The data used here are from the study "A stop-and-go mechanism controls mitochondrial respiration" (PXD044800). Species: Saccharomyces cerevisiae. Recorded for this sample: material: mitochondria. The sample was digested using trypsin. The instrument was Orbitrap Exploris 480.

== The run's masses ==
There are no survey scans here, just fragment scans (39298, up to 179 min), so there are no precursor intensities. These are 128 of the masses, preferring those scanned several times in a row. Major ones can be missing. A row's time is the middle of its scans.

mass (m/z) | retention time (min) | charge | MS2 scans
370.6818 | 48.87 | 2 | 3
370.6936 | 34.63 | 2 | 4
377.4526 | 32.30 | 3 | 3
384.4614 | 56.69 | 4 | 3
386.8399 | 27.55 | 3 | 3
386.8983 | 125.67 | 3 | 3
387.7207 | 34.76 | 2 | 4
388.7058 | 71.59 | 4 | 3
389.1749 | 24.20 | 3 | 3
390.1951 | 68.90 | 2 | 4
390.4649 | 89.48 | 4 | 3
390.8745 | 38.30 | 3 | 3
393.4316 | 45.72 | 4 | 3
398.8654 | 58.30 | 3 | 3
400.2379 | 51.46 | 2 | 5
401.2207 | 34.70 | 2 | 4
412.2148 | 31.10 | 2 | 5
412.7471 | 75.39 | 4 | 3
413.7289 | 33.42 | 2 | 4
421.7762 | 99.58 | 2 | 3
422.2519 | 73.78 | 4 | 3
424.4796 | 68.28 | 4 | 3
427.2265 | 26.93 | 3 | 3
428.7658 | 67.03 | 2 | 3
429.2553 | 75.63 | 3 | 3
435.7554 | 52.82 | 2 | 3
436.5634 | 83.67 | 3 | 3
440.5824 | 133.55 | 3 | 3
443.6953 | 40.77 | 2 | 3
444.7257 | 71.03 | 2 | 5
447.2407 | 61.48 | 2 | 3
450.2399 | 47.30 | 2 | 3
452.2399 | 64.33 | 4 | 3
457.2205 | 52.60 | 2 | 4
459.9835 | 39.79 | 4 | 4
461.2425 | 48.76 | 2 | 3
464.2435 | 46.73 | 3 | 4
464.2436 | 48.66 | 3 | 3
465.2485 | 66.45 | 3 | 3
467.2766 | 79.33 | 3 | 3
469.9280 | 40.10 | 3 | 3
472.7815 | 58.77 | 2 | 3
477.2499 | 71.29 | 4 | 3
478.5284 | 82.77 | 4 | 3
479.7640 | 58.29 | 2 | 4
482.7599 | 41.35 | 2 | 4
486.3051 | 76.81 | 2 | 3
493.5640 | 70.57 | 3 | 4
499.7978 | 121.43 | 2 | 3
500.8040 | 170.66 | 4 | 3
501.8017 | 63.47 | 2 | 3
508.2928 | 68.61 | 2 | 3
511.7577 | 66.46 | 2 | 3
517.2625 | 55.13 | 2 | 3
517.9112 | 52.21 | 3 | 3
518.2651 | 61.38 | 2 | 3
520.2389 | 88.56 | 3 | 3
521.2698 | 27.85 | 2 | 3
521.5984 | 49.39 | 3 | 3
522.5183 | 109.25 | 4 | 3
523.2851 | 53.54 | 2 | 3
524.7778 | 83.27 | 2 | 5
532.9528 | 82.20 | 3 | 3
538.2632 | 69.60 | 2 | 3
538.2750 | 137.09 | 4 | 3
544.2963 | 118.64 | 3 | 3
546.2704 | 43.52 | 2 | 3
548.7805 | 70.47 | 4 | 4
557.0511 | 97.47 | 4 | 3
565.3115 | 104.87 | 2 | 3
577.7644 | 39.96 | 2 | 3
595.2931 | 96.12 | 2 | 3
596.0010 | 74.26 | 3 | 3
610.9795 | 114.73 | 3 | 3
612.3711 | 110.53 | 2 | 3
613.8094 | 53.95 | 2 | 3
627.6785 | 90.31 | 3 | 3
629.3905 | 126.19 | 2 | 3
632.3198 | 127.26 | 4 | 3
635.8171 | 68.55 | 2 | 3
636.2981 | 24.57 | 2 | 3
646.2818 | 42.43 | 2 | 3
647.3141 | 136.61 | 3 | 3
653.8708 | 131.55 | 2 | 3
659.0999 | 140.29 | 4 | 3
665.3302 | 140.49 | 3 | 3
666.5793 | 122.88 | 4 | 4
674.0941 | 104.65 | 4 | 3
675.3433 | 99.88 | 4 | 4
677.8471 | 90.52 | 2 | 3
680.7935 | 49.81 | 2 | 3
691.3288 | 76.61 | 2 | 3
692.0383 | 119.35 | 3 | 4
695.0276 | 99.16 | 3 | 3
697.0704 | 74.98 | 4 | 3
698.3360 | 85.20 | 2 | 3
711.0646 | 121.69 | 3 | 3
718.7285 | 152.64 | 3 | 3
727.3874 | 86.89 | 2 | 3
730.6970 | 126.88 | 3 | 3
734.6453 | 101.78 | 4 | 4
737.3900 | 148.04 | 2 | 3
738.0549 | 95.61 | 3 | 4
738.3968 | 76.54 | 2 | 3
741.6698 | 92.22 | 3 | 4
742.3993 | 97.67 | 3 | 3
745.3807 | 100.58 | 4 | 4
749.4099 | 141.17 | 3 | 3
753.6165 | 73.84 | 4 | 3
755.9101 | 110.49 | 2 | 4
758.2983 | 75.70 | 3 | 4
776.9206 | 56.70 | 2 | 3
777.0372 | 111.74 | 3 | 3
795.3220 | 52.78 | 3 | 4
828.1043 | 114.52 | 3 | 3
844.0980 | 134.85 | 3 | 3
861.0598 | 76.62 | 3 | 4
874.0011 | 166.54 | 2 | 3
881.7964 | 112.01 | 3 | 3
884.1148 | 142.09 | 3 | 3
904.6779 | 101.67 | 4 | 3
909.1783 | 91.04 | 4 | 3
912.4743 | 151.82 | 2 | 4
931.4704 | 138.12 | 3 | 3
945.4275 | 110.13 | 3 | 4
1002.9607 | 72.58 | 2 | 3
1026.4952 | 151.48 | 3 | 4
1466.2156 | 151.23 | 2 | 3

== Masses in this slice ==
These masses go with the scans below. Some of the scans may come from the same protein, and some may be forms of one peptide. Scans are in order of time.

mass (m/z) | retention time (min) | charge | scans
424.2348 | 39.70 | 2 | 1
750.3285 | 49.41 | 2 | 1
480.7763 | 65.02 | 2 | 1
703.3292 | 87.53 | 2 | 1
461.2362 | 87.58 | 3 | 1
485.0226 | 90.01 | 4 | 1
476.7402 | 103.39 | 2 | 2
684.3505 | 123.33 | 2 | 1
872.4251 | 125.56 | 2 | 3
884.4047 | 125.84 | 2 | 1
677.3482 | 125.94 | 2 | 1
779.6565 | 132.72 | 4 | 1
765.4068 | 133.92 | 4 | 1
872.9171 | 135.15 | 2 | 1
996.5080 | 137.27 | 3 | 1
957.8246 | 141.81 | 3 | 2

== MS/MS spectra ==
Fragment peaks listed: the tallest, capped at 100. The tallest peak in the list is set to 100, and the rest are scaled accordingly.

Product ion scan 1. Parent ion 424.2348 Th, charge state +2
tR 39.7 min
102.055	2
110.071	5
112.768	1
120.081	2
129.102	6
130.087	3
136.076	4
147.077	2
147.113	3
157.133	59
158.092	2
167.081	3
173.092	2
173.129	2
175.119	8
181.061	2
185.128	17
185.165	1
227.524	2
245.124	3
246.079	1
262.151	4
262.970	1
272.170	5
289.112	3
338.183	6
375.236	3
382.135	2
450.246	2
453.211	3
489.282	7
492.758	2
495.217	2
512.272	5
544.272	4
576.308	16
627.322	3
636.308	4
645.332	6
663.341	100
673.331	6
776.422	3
Likeliest peptide: ALSSNISR
Confidence in the match: 0.99
Interpreted peaks:
* 663.341 = y6
* 157.133 = a2
* 185.128 = b2
* 576.308 = y5
* 175.119 = y1
* 489.282 = y4
* 645.332 = y6-H2O
* 262.151 = y2
* 375.236 = y3
* 289.112 = SSN internal
* 776.422 = y7
* 245.124 = y2-NH3
* 158.092 = y1-NH3

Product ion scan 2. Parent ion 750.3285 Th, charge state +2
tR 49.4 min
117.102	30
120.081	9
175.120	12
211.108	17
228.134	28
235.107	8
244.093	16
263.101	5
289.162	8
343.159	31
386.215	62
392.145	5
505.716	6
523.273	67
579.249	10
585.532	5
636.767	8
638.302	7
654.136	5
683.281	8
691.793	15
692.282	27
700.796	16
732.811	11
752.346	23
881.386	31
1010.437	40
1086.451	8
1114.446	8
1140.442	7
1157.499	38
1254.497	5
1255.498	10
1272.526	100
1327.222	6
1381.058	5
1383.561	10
Likeliest peptide: VQDFEENDHPNR
Confidence in the match: 0.99
Interpreted peaks:
* 1272.526 = y10
* 523.273 = y4
* 386.215 = y3
* 1010.437 = y8
* 1157.499 = y9
* 343.159 = b3
* 881.386 = y7
* 228.134 = b2
* 692.282 = y11-NH3++
* 752.346 = y6
* 211.108 = b2-NH3
* 700.796 = y11++
* 244.093 = QD internal
* 691.793 = y11-H2O++
* 175.120 = y1
* 579.249 = y9++
* 1255.498 = y10-NH3
* 1383.561 = y11-NH3
* 120.081 = immonium F
* 1114.446 = b9
* 1086.451 = a9
* 289.162 = y2
* 235.107 = DF-CO internal
* 636.767 = y10++
* 638.302 = y5
* 505.716 = y8++
* 392.145 = DFE internal
* 263.101 = DF internal

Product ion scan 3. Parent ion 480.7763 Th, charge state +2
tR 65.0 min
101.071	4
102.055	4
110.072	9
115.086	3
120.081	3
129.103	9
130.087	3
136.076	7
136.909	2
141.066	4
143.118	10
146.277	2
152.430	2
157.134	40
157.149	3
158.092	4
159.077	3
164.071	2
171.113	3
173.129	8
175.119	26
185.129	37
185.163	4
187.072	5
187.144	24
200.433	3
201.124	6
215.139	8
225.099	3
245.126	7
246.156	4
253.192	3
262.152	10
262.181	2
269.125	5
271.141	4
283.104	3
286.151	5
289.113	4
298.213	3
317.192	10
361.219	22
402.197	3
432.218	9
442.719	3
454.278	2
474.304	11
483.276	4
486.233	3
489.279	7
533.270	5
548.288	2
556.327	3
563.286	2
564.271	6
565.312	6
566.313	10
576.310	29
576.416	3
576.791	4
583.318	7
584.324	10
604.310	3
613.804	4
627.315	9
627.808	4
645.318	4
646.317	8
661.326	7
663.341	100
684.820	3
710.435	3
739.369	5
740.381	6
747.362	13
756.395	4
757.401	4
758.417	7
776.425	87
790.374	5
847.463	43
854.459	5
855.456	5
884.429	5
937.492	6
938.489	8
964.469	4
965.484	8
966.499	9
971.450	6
Relative to scan 1, the neutral mass is about 113.08 Da heavier. The peaks in common include that scan's y1, y2, y4, y5, y6 and y7. Shifted by that mass: scan 1's b2 to 298.213 (b3 here).
Likeliest peptide: LALSSNISR
Confidence in the match: 0.99
Interpreted peaks:
* 663.341 = y6
* 776.425 = y7
* 847.463 = y8
* 157.134 = a2
* 185.129 = b2
* 576.310 = y5
* 175.119 = y1
* 262.152 = y2
* 173.129 = LS-CO internal
* 646.317 = y6-NH3
* 489.279 = y4
* 758.417 = y7-H2O
* 245.126 = y2-NH3
* 201.124 = LS internal
* 289.113 = SSN internal
* 158.092 = y1-NH3
* 298.213 = b3
* 402.197 = LSSN internal

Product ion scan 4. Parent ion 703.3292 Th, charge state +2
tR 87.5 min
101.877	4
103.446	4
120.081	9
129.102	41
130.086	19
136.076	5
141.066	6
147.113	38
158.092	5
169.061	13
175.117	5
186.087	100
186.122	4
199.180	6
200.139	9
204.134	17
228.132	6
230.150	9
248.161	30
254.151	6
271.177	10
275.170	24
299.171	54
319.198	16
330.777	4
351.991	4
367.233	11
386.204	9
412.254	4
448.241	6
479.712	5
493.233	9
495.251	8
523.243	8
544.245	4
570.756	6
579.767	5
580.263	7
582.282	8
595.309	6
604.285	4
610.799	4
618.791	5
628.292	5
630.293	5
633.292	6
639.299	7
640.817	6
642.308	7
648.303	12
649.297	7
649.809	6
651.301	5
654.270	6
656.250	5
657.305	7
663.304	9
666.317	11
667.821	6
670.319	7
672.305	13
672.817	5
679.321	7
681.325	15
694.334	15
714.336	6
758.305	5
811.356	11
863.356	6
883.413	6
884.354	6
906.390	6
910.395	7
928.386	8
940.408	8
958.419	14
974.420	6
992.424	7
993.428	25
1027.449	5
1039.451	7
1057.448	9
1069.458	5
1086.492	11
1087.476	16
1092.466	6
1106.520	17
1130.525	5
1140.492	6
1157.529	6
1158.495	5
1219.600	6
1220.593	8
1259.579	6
Likeliest peptide: no reliable match

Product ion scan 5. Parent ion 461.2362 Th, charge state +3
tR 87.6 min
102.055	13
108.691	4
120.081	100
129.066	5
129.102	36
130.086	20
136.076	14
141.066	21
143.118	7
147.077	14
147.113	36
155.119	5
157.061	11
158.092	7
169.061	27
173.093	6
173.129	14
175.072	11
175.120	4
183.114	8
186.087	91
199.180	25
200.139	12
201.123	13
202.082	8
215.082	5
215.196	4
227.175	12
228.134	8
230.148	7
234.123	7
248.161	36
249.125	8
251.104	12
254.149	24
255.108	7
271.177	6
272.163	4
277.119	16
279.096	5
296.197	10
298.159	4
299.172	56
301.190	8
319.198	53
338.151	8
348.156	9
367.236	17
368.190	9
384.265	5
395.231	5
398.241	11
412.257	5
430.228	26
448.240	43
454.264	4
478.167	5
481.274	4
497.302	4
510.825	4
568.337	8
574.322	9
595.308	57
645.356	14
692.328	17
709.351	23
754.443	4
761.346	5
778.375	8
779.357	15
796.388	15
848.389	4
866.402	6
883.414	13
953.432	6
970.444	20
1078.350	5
Likeliest peptide: ANLLSSSNFEATK
Confidence in the match: 0.99
Interpreted peaks:
* 120.081 = immonium F
* 186.087 = b2
* 595.308 = y5
* 299.172 = b3
* 319.198 = y3
* 448.240 = y4
* 129.102 = y1-H2O
* 248.161 = y2
* 147.113 = y1
* 169.061 = b2-NH3
* 430.228 = y4-H2O
* 199.180 = LL-CO internal
* 709.351 = y6
* 130.086 = y1-NH3
* 970.444 = y9
* 692.328 = y6-NH3
* 277.119 = FE internal
* 796.388 = y7
* 779.357 = y7-NH3
* 147.077 = SS-CO internal
* 173.129 = LS-CO internal
* 883.414 = y8
* 201.123 = LS internal
* 102.055 = immonium E
* 200.139 = NL-CO internal
* 227.175 = LL internal
* 175.072 = SS internal
* 157.061 = SS-H2O internal
* 348.156 = FEA internal
* 249.125 = FE-CO internal
* 778.375 = y7-H2O
* 228.134 = NL internal
* 301.190 = y3-H2O
* 183.114 = LS-H2O internal
* 202.082 = SN internal
* 230.148 = y2-H2O
* 158.092 = a2
* 173.093 = AT internal
* 271.177 = a3
* 412.257 = b4
* 395.231 = b4-NH3
* 481.274 = b5-H2O
* 298.159 = y5++

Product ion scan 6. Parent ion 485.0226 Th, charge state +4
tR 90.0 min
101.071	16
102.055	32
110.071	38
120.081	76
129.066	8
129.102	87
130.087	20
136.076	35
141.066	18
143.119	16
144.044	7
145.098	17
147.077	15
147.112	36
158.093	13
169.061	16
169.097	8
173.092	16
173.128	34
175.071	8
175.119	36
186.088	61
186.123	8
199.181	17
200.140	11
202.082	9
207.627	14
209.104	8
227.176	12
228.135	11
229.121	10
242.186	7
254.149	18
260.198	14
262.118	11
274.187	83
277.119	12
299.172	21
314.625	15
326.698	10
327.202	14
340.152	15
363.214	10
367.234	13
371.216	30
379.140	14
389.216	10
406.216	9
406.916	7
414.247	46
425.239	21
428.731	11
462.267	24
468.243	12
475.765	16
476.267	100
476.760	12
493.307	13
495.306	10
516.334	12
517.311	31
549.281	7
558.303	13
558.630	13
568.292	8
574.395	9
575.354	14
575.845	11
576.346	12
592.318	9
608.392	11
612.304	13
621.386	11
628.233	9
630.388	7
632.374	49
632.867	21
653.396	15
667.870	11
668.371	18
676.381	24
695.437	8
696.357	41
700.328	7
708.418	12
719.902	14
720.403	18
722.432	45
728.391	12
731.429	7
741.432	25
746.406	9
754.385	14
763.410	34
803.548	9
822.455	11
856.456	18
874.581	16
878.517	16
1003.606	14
Against scan 5, this peptide measures about 555.37 Da heavier. Shared peaks include that scan's b2, b3 and y1. Moved by the same mass, divided by the ion's charge: that scan's y2 to 803.548 (y7 here), y3 to 874.581 (y8 here), y4 to 1003.606 (y9 here), y5++ to 575.845 (y10++ here).
Likeliest peptide: ANLLSSSNFEATKKSVLK
Confidence in the match: 0.99
Interpreted peaks:
* 129.102 = y1-H2O
* 120.081 = immonium F
* 186.088 = b2
* 147.112 = y1
* 763.410 = y14++
* 102.055 = immonium E
* 676.381 = y12++
* 299.172 = b3
* 632.867 = y11++
* 130.087 = y1-NH3
* 720.403 = y13++ 13C
* 169.061 = b2-NH3
* 874.581 = y8
* 719.902 = y13++
* 260.198 = y2
* 1003.606 = y9
* 158.093 = a2
* 493.307 = y9-H2O++
* 576.346 = y10++ 13C
* 667.870 = y12-NH3++
* 575.845 = y10++
* 574.395 = y5
* 803.548 = y7
* 746.406 = b14++
* 242.186 = y2-H2O

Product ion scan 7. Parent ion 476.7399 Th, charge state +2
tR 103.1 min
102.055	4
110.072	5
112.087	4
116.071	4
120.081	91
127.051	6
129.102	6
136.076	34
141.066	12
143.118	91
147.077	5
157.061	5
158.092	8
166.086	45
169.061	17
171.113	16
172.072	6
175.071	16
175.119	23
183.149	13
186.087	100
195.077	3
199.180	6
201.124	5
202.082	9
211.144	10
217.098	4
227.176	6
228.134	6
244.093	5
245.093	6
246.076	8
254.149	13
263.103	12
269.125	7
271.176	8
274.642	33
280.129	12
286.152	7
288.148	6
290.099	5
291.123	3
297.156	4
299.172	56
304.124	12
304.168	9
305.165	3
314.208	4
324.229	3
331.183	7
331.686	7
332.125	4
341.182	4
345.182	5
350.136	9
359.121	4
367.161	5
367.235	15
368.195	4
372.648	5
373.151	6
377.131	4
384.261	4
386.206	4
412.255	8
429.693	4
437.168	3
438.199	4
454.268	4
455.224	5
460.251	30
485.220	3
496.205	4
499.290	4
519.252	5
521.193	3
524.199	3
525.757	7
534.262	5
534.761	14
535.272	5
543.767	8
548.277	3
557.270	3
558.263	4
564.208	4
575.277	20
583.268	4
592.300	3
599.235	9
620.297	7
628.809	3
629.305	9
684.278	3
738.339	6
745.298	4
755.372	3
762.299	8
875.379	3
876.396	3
Compared with scan 5, the neutral mass is about 429.22 Da lighter. Shared peaks include scan 5's b2, b3 and b4. Shifted by that mass: that scan's y5 to 166.086 (y1 here), y6 to 280.129 (y2 here), y7 to 367.161 (y3 here).
Likeliest peptide: ANLLSSSNF
Confidence in the match: 0.99
Interpreted peaks:
* 186.087 = b2
* 120.081 = immonium F
* 299.172 = b3
* 166.086 = y1
* 169.061 = b2-NH3
* 280.129 = y2
* 263.103 = y2-NH3
* 350.136 = y3-NH3
* 158.092 = a2
* 412.255 = b4
* 271.176 = a3
* 367.161 = y3
* 499.290 = b5
* 314.208 = LLS internal
* 384.261 = a4
* 437.168 = y4-NH3
* 524.199 = y5-NH3

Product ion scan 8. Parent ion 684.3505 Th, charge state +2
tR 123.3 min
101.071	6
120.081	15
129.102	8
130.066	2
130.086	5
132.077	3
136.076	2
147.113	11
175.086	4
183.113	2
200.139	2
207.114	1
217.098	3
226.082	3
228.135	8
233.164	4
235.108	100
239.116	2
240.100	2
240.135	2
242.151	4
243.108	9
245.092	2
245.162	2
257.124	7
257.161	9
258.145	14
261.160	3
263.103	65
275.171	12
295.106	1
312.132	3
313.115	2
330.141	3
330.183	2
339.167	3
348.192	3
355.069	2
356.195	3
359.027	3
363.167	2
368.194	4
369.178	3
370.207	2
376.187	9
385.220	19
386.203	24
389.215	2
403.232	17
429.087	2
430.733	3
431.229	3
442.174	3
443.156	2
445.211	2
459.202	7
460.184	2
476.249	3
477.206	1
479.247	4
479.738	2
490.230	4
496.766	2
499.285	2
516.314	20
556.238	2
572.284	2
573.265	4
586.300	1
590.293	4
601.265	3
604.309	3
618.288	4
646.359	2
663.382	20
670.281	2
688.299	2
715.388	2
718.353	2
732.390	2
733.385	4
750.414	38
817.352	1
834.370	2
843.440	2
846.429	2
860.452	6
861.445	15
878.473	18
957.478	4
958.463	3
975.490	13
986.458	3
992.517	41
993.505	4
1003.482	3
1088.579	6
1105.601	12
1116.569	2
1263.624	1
Likeliest peptide: DFLNQSFIQQK
Confidence in the match: 0.99
Interpreted peaks:
* 235.108 = a2
* 263.103 = b2
* 992.517 = y8
* 750.414 = y6
* 386.203 = y3-NH3
* 663.382 = y5
* 516.314 = y4
* 385.220 = y3-H2O
* 878.473 = y7
* 403.232 = y3
* 120.081 = immonium F
* 861.445 = y7-NH3
* 258.145 = y2-NH3
* 975.490 = y8-NH3
* 1105.601 = y9
* 275.171 = y2
* 147.113 = y1
* 257.161 = y2-H2O
* 243.108 = NQ internal
* 376.187 = b3
* 129.102 = y1-H2O
* 228.135 = LN internal
* 257.124 = QQ internal
* 101.071 = immonium Q
* 1088.579 = y9-NH3
* 130.086 = y1-NH3
* 233.164 = FL-CO internal
* 618.288 = b5
* 590.293 = a5
* 490.230 = b4
* 242.151 = IQ internal
* 733.385 = y6-NH3
* 348.192 = a3
* 356.195 = LNQ internal
* 430.733 = y7-H2O++
* 261.160 = FL internal
* 431.229 = y7-NH3++
* 330.141 = NQS internal
* 312.132 = NQS-H2O internal
* 476.249 = QSFI internal
* 601.265 = b5-NH3
* 499.285 = y4-NH3
* 245.092 = b2-H2O
* 688.299 = b6-NH3
* 363.167 = QSF internal
* 370.207 = IQQ internal
* 646.359 = y5-NH3
* 200.139 = LN-CO internal
* 389.215 = FIQ internal
* 496.766 = y8++
* 477.206 = NQSF internal

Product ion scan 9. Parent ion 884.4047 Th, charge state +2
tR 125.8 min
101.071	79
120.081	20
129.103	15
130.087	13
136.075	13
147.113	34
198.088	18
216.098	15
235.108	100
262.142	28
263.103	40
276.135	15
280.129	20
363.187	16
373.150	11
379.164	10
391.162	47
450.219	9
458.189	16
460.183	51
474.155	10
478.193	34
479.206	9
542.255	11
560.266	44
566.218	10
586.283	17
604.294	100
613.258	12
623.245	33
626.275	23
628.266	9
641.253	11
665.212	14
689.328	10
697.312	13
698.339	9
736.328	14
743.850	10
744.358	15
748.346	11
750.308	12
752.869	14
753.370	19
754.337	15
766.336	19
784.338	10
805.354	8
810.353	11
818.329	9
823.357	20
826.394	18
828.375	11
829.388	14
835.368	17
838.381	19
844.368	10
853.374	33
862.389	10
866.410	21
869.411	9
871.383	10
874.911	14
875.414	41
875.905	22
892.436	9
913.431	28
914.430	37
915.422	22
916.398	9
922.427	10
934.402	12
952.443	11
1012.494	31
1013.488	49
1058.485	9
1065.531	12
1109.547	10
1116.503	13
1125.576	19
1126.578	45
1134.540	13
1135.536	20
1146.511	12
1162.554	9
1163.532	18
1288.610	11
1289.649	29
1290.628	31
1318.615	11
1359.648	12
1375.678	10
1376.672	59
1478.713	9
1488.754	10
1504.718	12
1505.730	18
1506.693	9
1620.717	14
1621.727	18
Likeliest peptide: not identified

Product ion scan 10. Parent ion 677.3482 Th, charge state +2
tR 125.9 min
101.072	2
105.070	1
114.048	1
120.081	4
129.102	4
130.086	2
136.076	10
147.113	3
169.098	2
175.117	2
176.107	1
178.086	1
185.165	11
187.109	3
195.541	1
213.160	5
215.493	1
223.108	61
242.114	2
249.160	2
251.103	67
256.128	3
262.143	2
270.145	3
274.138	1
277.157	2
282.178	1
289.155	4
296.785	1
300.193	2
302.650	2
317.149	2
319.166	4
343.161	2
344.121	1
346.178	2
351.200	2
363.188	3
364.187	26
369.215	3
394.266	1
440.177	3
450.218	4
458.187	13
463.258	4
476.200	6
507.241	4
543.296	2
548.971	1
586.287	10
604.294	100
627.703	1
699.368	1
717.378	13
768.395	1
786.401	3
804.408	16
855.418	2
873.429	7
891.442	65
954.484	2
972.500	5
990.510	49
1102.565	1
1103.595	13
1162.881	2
Likeliest peptide: SYIVSSLPGSTDK
Confidence in the match: 0.99
Interpreted peaks:
* 604.294 = y6
* 251.103 = b2
* 891.442 = y9
* 223.108 = a2
* 990.510 = y10
* 364.187 = b3
* 804.408 = y8
* 1103.595 = y11
* 717.378 = y7
* 458.187 = PGSTD internal
* 185.165 = IV-CO internal
* 586.287 = y6-H2O
* 136.076 = immonium Y
* 873.429 = y9-H2O
* 972.500 = y10-H2O
* 213.160 = IV internal
* 129.102 = y1-H2O
* 463.258 = b4
* 450.218 = y4
* 507.241 = y5
* 363.188 = y3
* 147.113 = y1
* 187.109 = VS internal
* 786.401 = y8-H2O
* 256.128 = VSS-H2O internal
* 302.650 = y6++
* 249.160 = YI-CO internal
* 343.161 = PGST internal
* 300.193 = IVS internal
* 242.114 = PGS internal
* 130.086 = y1-NH3
* 543.296 = y11-H2O++
* 169.098 = VS-H2O internal
* 277.157 = YI internal
* 346.178 = b3-H2O
* 262.143 = y2
* 699.368 = y7-H2O
* 274.138 = VSS internal

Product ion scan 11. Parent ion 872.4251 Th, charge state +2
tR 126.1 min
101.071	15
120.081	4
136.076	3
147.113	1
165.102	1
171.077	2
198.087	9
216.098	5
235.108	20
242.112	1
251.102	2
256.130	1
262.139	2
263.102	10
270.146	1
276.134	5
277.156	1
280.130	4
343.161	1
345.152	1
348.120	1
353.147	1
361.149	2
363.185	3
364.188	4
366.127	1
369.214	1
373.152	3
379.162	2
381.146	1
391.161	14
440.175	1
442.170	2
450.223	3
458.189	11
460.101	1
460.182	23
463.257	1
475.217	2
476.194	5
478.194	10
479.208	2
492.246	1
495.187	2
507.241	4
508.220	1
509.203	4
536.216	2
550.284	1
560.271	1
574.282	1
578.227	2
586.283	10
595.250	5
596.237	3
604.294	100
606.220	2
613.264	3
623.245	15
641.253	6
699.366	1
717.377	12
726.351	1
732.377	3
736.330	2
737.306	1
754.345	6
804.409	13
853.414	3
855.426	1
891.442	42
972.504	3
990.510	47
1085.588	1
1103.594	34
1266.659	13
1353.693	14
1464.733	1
Against scan 10, this peptide measures about 390.15 Da heavier. The peaks in common include scan 10's y4, y5, y6, y7, y8, y9, y10 and y11. Moved by the same mass: scan 10's b2 to 641.253 (b5 here), b3 to 754.345 (b6 here), b4 to 853.414 (b7 here).
Likeliest peptide: DFQSYIVSSLPGSTDK
Confidence in the match: 0.99
Interpreted peaks:
* 604.294 = y6
* 990.510 = y10
* 891.442 = y9
* 1103.594 = y11
* 460.182 = b4-H2O
* 235.108 = a2
* 101.071 = immonium Q
* 623.245 = b5-H2O
* 1353.693 = y13
* 391.161 = b3
* 804.409 = y8
* 1266.659 = y12
* 717.377 = y7
* 458.189 = PGSTD internal
* 478.194 = b4
* 263.102 = b2
* 586.283 = y6-H2O
* 198.087 = QS-H2O internal
* 641.253 = b5
* 754.345 = b6
* 276.134 = FQ internal
* 216.098 = QS internal
* 120.081 = immonium F
* 364.188 = SYI internal
* 507.241 = y5
* 613.264 = a5
* 363.185 = y3
* 972.504 = y10-H2O
* 450.223 = y4
* 732.377 = y14-H2O++
* 136.076 = immonium Y
* 373.152 = b3-H2O
* 853.414 = b7
* 379.162 = QSY internal
* 361.149 = QSY-H2O internal
* 251.102 = SY internal
* 736.330 = b6-H2O
* 262.139 = y2
* 147.113 = y1
* 1085.588 = y11-H2O
* 699.366 = y7-H2O
* 492.246 = QSYI internal
* 463.257 = SYIV internal
* 277.156 = YI internal
* 242.112 = PGS internal
* 1464.733 = y14-NH3
* 343.161 = PGST internal

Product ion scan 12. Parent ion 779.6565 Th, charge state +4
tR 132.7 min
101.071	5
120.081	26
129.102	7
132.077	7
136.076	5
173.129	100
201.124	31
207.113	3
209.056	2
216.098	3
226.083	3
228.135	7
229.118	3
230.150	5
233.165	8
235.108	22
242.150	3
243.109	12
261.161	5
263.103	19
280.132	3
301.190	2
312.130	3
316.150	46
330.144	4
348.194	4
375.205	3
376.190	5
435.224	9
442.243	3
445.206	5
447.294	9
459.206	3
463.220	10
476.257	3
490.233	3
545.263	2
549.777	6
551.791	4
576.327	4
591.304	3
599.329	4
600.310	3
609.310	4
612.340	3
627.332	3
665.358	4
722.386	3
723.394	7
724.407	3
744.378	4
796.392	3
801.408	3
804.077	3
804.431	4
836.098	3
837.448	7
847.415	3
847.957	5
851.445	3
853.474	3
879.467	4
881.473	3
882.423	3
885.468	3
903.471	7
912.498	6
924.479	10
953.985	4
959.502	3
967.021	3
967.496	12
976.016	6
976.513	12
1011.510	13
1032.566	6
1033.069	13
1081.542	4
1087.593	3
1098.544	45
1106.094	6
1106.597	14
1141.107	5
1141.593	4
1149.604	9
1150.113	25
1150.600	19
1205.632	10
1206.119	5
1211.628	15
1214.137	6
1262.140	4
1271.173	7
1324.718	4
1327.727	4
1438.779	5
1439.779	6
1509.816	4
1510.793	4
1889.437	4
Likeliest peptide: SLDFLNQSFIQQK[Carbamidomethyl]ANLLSSSNFEATKK
Confidence in the match: 0.75
Interpreted peaks:
* 173.129 = a2
* 316.150 = b3
* 1098.544 = y10
* 201.124 = b2
* 120.081 = immonium F
* 235.108 = SF internal
* 263.103 = DF internal
* 1211.628 = y11
* 1106.597 = y19++ 13C
* 1033.069 = y18++ 13C
* 1011.510 = y9
* 243.109 = NQ internal
* 976.513 = y17++ 13C
* 967.496 = y17-NH3++
* 463.220 = b4
* 924.479 = y8
* 435.224 = a4
* 447.294 = y4
* 1149.604 = y20++
* 233.165 = FL-CO internal
* 903.471 = y16-NH3++
* 723.394 = y6
* 837.448 = y7
* 129.102 = y1-H2O
* 228.135 = LN internal
* 549.777 = y10++
* 976.016 = y17++
* 1032.566 = y18++
* 1106.094 = y19++
* 1141.107 = y20-NH3++
* 847.957 = y15++
* 101.071 = immonium Q
* 445.206 = b4-H2O
* 230.150 = TK internal
* 261.161 = FL internal
* 376.190 = LDF internal
* 1324.718 = y12
* 576.327 = y5
* 1262.140 = b22-NH3++
* 348.194 = SFI internal
* 967.021 = y17-H2O++
* 229.118 = LD internal
* 375.205 = FLN internal
* 490.233 = DFLN internal
* 207.113 = SF-CO internal
* 242.150 = IQ internal
* 442.243 = y12+++
* 216.098 = QS internal
* 301.190 = ATK internal

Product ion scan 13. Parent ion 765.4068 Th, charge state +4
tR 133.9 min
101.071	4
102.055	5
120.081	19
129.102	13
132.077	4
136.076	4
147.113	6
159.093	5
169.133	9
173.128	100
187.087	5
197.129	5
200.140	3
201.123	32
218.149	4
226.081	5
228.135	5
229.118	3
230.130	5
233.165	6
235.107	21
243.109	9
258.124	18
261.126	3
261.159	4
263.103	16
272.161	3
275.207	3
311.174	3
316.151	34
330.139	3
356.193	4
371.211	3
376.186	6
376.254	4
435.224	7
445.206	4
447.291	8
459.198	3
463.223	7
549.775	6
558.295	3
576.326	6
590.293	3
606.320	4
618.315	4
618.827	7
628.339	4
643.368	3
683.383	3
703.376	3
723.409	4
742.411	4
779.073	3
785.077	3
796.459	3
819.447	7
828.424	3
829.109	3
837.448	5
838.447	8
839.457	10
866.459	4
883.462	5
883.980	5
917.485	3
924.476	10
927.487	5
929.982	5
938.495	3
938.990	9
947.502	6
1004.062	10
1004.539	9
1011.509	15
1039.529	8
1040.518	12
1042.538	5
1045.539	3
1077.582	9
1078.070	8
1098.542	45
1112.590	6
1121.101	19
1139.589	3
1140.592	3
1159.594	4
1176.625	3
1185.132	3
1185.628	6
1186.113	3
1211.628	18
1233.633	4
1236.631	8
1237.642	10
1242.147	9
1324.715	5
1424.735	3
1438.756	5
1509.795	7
Likeliest peptide: SLDFLNQSFIQQKANLLSSSNFEATKK
Confidence in the match: 0.90
Interpreted peaks:
* 173.128 = a2
* 1098.542 = y10
* 316.151 = b3
* 201.123 = b2
* 235.107 = SF internal
* 1121.101 = y20++
* 120.081 = immonium F
* 1211.628 = y11
* 263.103 = DF internal
* 1011.509 = y9
* 129.102 = y1-H2O
* 924.476 = y8
* 1004.062 = y18++
* 938.990 = y17-NH3++
* 243.109 = NQ internal
* 1077.582 = y19++
* 1242.147 = b22++
* 447.291 = y4
* 435.224 = a4
* 463.223 = b4
* 819.447 = y15++
* 1509.795 = y14
* 947.502 = y17++
* 576.326 = y5
* 1185.628 = y21++ 13C
* 549.775 = y10++
* 1112.590 = y20-NH3++
* 376.186 = LDF internal
* 233.165 = FL-CO internal
* 147.113 = y1
* 1438.756 = y13
* 837.448 = y7
* 102.055 = immonium E
* 228.135 = LN internal
* 1324.715 = y12
* 883.462 = y16++
* 1233.633 = b22-NH3++
* 723.409 = y6
* 445.206 = b4-H2O
* 356.193 = LNQ internal
* 606.320 = y11++
* 376.254 = y3
* 101.071 = immonium Q
* 1159.594 = b21-H2O++
* 261.159 = FL internal
* 1185.132 = y21++
* 330.139 = NQS internal
* 828.424 = y22+++
* 200.140 = KA internal
* 1176.625 = y21-NH3++
* 275.207 = y2
* 558.295 = b5-H2O
* 229.118 = LD internal
* 938.495 = y17-H2O++

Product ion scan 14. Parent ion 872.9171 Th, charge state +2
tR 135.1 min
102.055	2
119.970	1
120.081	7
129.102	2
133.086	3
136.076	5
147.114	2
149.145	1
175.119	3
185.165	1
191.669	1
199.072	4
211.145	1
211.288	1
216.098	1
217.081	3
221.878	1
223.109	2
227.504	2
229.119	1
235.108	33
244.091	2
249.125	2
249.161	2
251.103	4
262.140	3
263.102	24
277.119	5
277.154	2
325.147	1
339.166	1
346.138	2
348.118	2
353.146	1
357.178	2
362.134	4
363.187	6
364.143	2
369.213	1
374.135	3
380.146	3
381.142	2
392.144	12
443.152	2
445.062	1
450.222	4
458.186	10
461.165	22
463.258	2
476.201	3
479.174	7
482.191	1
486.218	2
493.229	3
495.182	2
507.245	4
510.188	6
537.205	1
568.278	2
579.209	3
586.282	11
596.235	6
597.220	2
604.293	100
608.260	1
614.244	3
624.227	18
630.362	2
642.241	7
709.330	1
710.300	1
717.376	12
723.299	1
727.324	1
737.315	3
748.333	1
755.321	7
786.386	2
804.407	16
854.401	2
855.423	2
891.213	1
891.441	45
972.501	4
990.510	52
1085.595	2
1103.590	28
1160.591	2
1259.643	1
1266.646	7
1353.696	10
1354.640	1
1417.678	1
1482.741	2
Against scan 11, the neutral mass is about 0.98 Da heavier. Shared peaks include that scan's y6, y7, y8, y9, y10, y11, y12 and y13. Shifted by that mass: scan 11's b3 to 392.144, b4 to 479.174, b5 to 642.241, b6 to 755.321, b7 to 854.401.
Likeliest peptide: DFQ[Deamidated]SYIVSSLPGSTDK
Confidence in the match: 0.99
Interpreted peaks:
* 604.293 = y6
* 990.510 = y10
* 891.441 = y9
* 235.108 = a2
* 1103.590 = y11
* 263.102 = b2
* 461.165 = b4-H2O
* 624.227 = b5-H2O
* 804.407 = y8
* 717.376 = y7
* 392.144 = b3
* 586.282 = y6-H2O
* 1353.696 = y13
* 458.186 = PGSTD internal
* 479.174 = b4
* 120.081 = immonium F
* 1266.646 = y12
* 755.321 = b6
* 642.241 = b5
* 363.187 = y3
* 277.119 = FQ[Deamidated] internal
* 136.076 = immonium Y
* 251.103 = SY internal
* 362.134 = Q[Deamidated]SY-H2O internal
* 450.222 = y4
* 199.072 = Q[Deamidated]S-H2O internal
* 507.245 = y5
* 972.501 = y10-H2O
* 380.146 = Q[Deamidated]SY internal
* 737.315 = b6-H2O
* 614.244 = a5
* 262.140 = y2
* 374.135 = b3-H2O
* 493.229 = Q[Deamidated]SYI internal
* 217.081 = Q[Deamidated]S internal
* 463.258 = SYIV internal
* 854.401 = b7
* 1482.741 = y14
* 147.114 = y1
* 786.386 = y8-H2O
* 249.161 = YI-CO internal
* 223.109 = SY-CO internal
* 129.102 = y1-H2O
* 1085.595 = y11-H2O
* 249.125 = FQ[Deamidated]-CO internal
* 277.154 = YI internal
* 727.324 = a6
* 211.145 = LP internal

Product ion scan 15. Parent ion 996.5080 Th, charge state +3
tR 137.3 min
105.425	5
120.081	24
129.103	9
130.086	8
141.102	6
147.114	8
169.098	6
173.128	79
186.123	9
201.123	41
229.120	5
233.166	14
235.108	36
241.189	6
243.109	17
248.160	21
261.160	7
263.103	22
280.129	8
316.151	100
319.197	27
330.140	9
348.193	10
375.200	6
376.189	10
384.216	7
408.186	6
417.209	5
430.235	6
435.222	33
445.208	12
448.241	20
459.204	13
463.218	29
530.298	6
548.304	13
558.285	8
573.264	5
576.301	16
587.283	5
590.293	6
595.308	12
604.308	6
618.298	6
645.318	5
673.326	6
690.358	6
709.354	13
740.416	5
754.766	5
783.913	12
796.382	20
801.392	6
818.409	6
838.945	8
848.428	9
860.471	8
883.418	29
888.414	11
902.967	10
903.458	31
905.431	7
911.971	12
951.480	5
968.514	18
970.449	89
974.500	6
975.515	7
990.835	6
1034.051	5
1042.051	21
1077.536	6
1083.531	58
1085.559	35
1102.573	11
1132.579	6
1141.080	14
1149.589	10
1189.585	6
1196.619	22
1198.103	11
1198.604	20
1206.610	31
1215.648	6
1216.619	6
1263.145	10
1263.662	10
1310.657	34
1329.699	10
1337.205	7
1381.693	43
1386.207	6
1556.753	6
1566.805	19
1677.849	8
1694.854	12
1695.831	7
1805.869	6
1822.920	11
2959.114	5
Relative to scan 13, this peptide measures about 71.10 Da lighter. Recurring here: that scan's b2, b3, b4 and y1. Shifted by that mass, divided by the ion's charge: scan 13's y15++ to 783.913 (y14++ here), y17++ to 911.971 (y16++ here), y18++ to 968.514 (y17++ here), y19++ to 1042.051 (y18++ here), y20++ to 1085.559 (y19++ here).
Likeliest peptide: SLDFLNQSFIQQK[Carbamidomethyl]ANLLSSSNFEATK
Confidence in the match: 0.90
Interpreted peaks:
* 316.151 = b3
* 970.449 = y9
* 173.128 = a2
* 1083.531 = y10
* 1381.693 = y13
* 201.123 = b2
* 235.108 = SF internal
* 1085.559 = y19++
* 1310.657 = y12
* 435.222 = a4
* 903.458 = y16-NH3++
* 1206.610 = y21++
* 883.418 = y8
* 463.218 = b4
* 319.197 = y3
* 120.081 = immonium F
* 263.103 = DF internal
* 1196.619 = y11
* 248.160 = y2
* 1042.051 = y18++
* 448.241 = y4
* 796.382 = y7
* 1198.604 = y21-NH3++ 13C
* 1566.805 = y14
* 968.514 = y17++
* 243.109 = NQ internal
* 576.301 = b5
* 1141.080 = y20-NH3++
* 233.166 = FL-CO internal
* 548.304 = a5
* 709.354 = y6
* 783.913 = y14++
* 445.208 = b4-H2O
* 595.308 = y5
* 911.971 = y16++
* 1694.854 = y15
* 888.414 = b8-NH3
* 1198.103 = y21-NH3++
* 1822.920 = y16
* 348.193 = SFI internal
* 376.189 = LDF internal
* 902.967 = y16-H2O++
* 1149.589 = y20++
* 1263.145 = y22++
* 330.140 = NQS internal
* 129.103 = y1-H2O
* 558.285 = b5-H2O
* 130.086 = y1-NH3
* 147.114 = y1
* 838.945 = y15-H2O++
* 1677.849 = b14
* 261.160 = FL internal
* 905.431 = b8
* 690.358 = b6
* 590.293 = y11-NH3++
* 801.392 = b7-NH3
* 818.409 = b7
* 990.835 = precursor-NH3+++
* 430.235 = y4-H2O
* 673.326 = b6-NH3
* 375.200 = FLN internal
* 1805.869 = y16-NH3
* 229.120 = LD internal

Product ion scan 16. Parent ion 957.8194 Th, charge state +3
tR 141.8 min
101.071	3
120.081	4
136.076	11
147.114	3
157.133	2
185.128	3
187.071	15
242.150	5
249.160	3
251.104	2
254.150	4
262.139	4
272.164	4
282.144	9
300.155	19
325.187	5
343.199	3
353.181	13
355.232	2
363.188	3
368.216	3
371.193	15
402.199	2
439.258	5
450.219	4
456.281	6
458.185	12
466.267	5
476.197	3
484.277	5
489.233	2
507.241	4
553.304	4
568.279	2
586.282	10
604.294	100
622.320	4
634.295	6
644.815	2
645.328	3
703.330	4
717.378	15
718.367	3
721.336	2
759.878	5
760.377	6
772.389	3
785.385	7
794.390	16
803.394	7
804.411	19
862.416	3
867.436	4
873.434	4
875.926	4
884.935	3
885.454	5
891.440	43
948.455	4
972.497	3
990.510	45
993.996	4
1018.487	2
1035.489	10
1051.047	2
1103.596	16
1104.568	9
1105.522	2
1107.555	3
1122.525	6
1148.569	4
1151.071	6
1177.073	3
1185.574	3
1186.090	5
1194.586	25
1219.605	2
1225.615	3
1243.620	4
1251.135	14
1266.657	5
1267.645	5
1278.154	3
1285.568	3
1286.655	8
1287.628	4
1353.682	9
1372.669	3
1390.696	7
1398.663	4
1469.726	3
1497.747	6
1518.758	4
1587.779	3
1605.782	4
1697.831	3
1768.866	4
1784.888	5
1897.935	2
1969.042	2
Compared with scan 11, this peptide measures about 1127.60 Da heavier. Shared peaks include scan 11's y6, y7, y8, y9, y10, y11, y12 and y13. Shifted by that mass: that scan's b2 to 1390.696 (b13 here), b3 to 1518.758 (b14 here), b4 to 1605.782 (b15 here), b5 to 1768.866 (b16 here).
Likeliest peptide: EGLALSSNISRDFQSYIVSSLPGSTDK
Confidence in the match: 0.99
Interpreted peaks:
* 604.294 = y6
* 990.510 = y10
* 891.440 = y9
* 1194.586 = y22++
* 300.155 = b3
* 804.411 = y8
* 794.390 = b15-H2O++
* 1103.596 = y11
* 371.193 = b4
* 717.378 = y7
* 187.071 = b2
* 1251.135 = y23++
* 353.181 = b4-H2O
* 458.185 = PGSTD internal
* 136.076 = immonium Y
* 586.282 = y6-H2O
* 282.144 = b3-H2O
* 1353.682 = y13
* 1286.655 = y24++
* 803.394 = b15++
* 1390.696 = b13
* 1151.071 = y21++
* 760.377 = b14++ 13C
* 456.281 = a5
* 759.878 = b14++
* 484.277 = b5
* 466.267 = b5-H2O
* 242.150 = GLA internal
* 1266.657 = y12
* 1605.782 = b15
* 1518.758 = b14
* 875.926 = b16-H2O++
* 262.139 = y2
* 1243.620 = b12
* 553.304 = b6-H2O
* 873.434 = y9-H2O
* 450.219 = y4
* 993.996 = y18++
* 120.081 = immonium F
* 507.241 = y5
* 622.320 = b12++
* 1768.866 = b16
* 272.164 = a3
* 1185.574 = y22-H2O++
* 101.071 = immonium Q
* 343.199 = a4
* 972.497 = b10
* 1107.555 = y20++
* 363.188 = y3
* 185.128 = LA internal
* 772.389 = b8
* 1587.779 = b15-H2O
* 1225.615 = b12-H2O
* 884.935 = b16++
* 147.114 = y1
* 489.233 = y5-H2O
* 251.104 = SY internal
* 402.199 = LSSN internal
* 157.133 = LA-CO internal
* 355.232 = GLAL internal

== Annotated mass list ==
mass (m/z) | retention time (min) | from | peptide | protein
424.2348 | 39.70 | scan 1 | ALSSNISR | COR1
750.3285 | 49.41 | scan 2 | VQDFEENDHPNR | COR1
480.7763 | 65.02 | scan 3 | LALSSNISR | COR1
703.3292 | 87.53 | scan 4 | unknown | -
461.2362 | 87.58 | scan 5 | ANLLSSSNFEATK | COR1
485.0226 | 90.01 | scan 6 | ANLLSSSNFEATKKSVLK | COR1
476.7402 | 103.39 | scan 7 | ANLLSSSNF | COR1
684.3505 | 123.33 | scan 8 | DFLNQSFIQQK | COR1
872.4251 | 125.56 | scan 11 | DFQSYIVSSLPGSTDK | COR1
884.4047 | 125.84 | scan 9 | unknown | -
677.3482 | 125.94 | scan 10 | SYIVSSLPGSTDK | COR1
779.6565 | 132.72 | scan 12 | SLDFLNQSFIQQK[Carbamidomethyl]ANLLSSSNFEATKK (uncertain) | COR1, if the peptide is right
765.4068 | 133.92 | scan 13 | SLDFLNQSFIQQKANLLSSSNFEATKK | COR1
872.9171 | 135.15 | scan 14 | DFQ[Deamidated]SYIVSSLPGSTDK | COR1
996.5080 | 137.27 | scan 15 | SLDFLNQSFIQQK[Carbamidomethyl]ANLLSSSNFEATK | COR1
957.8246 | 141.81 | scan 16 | EGLALSSNISRDFQSYIVSSLPGSTDK | COR1

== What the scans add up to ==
- Scans 1, 2, 3, 5, 6, 7, 8, 10, 11, 13, 14, 15 and 16: 12 peptides of Cytochrome b-c1 complex subunit 1, mitochondrial (COR1, P07256). These scans cover residues 89-146 and 148-159 of its 457 residues. Scan 12 may belong here too.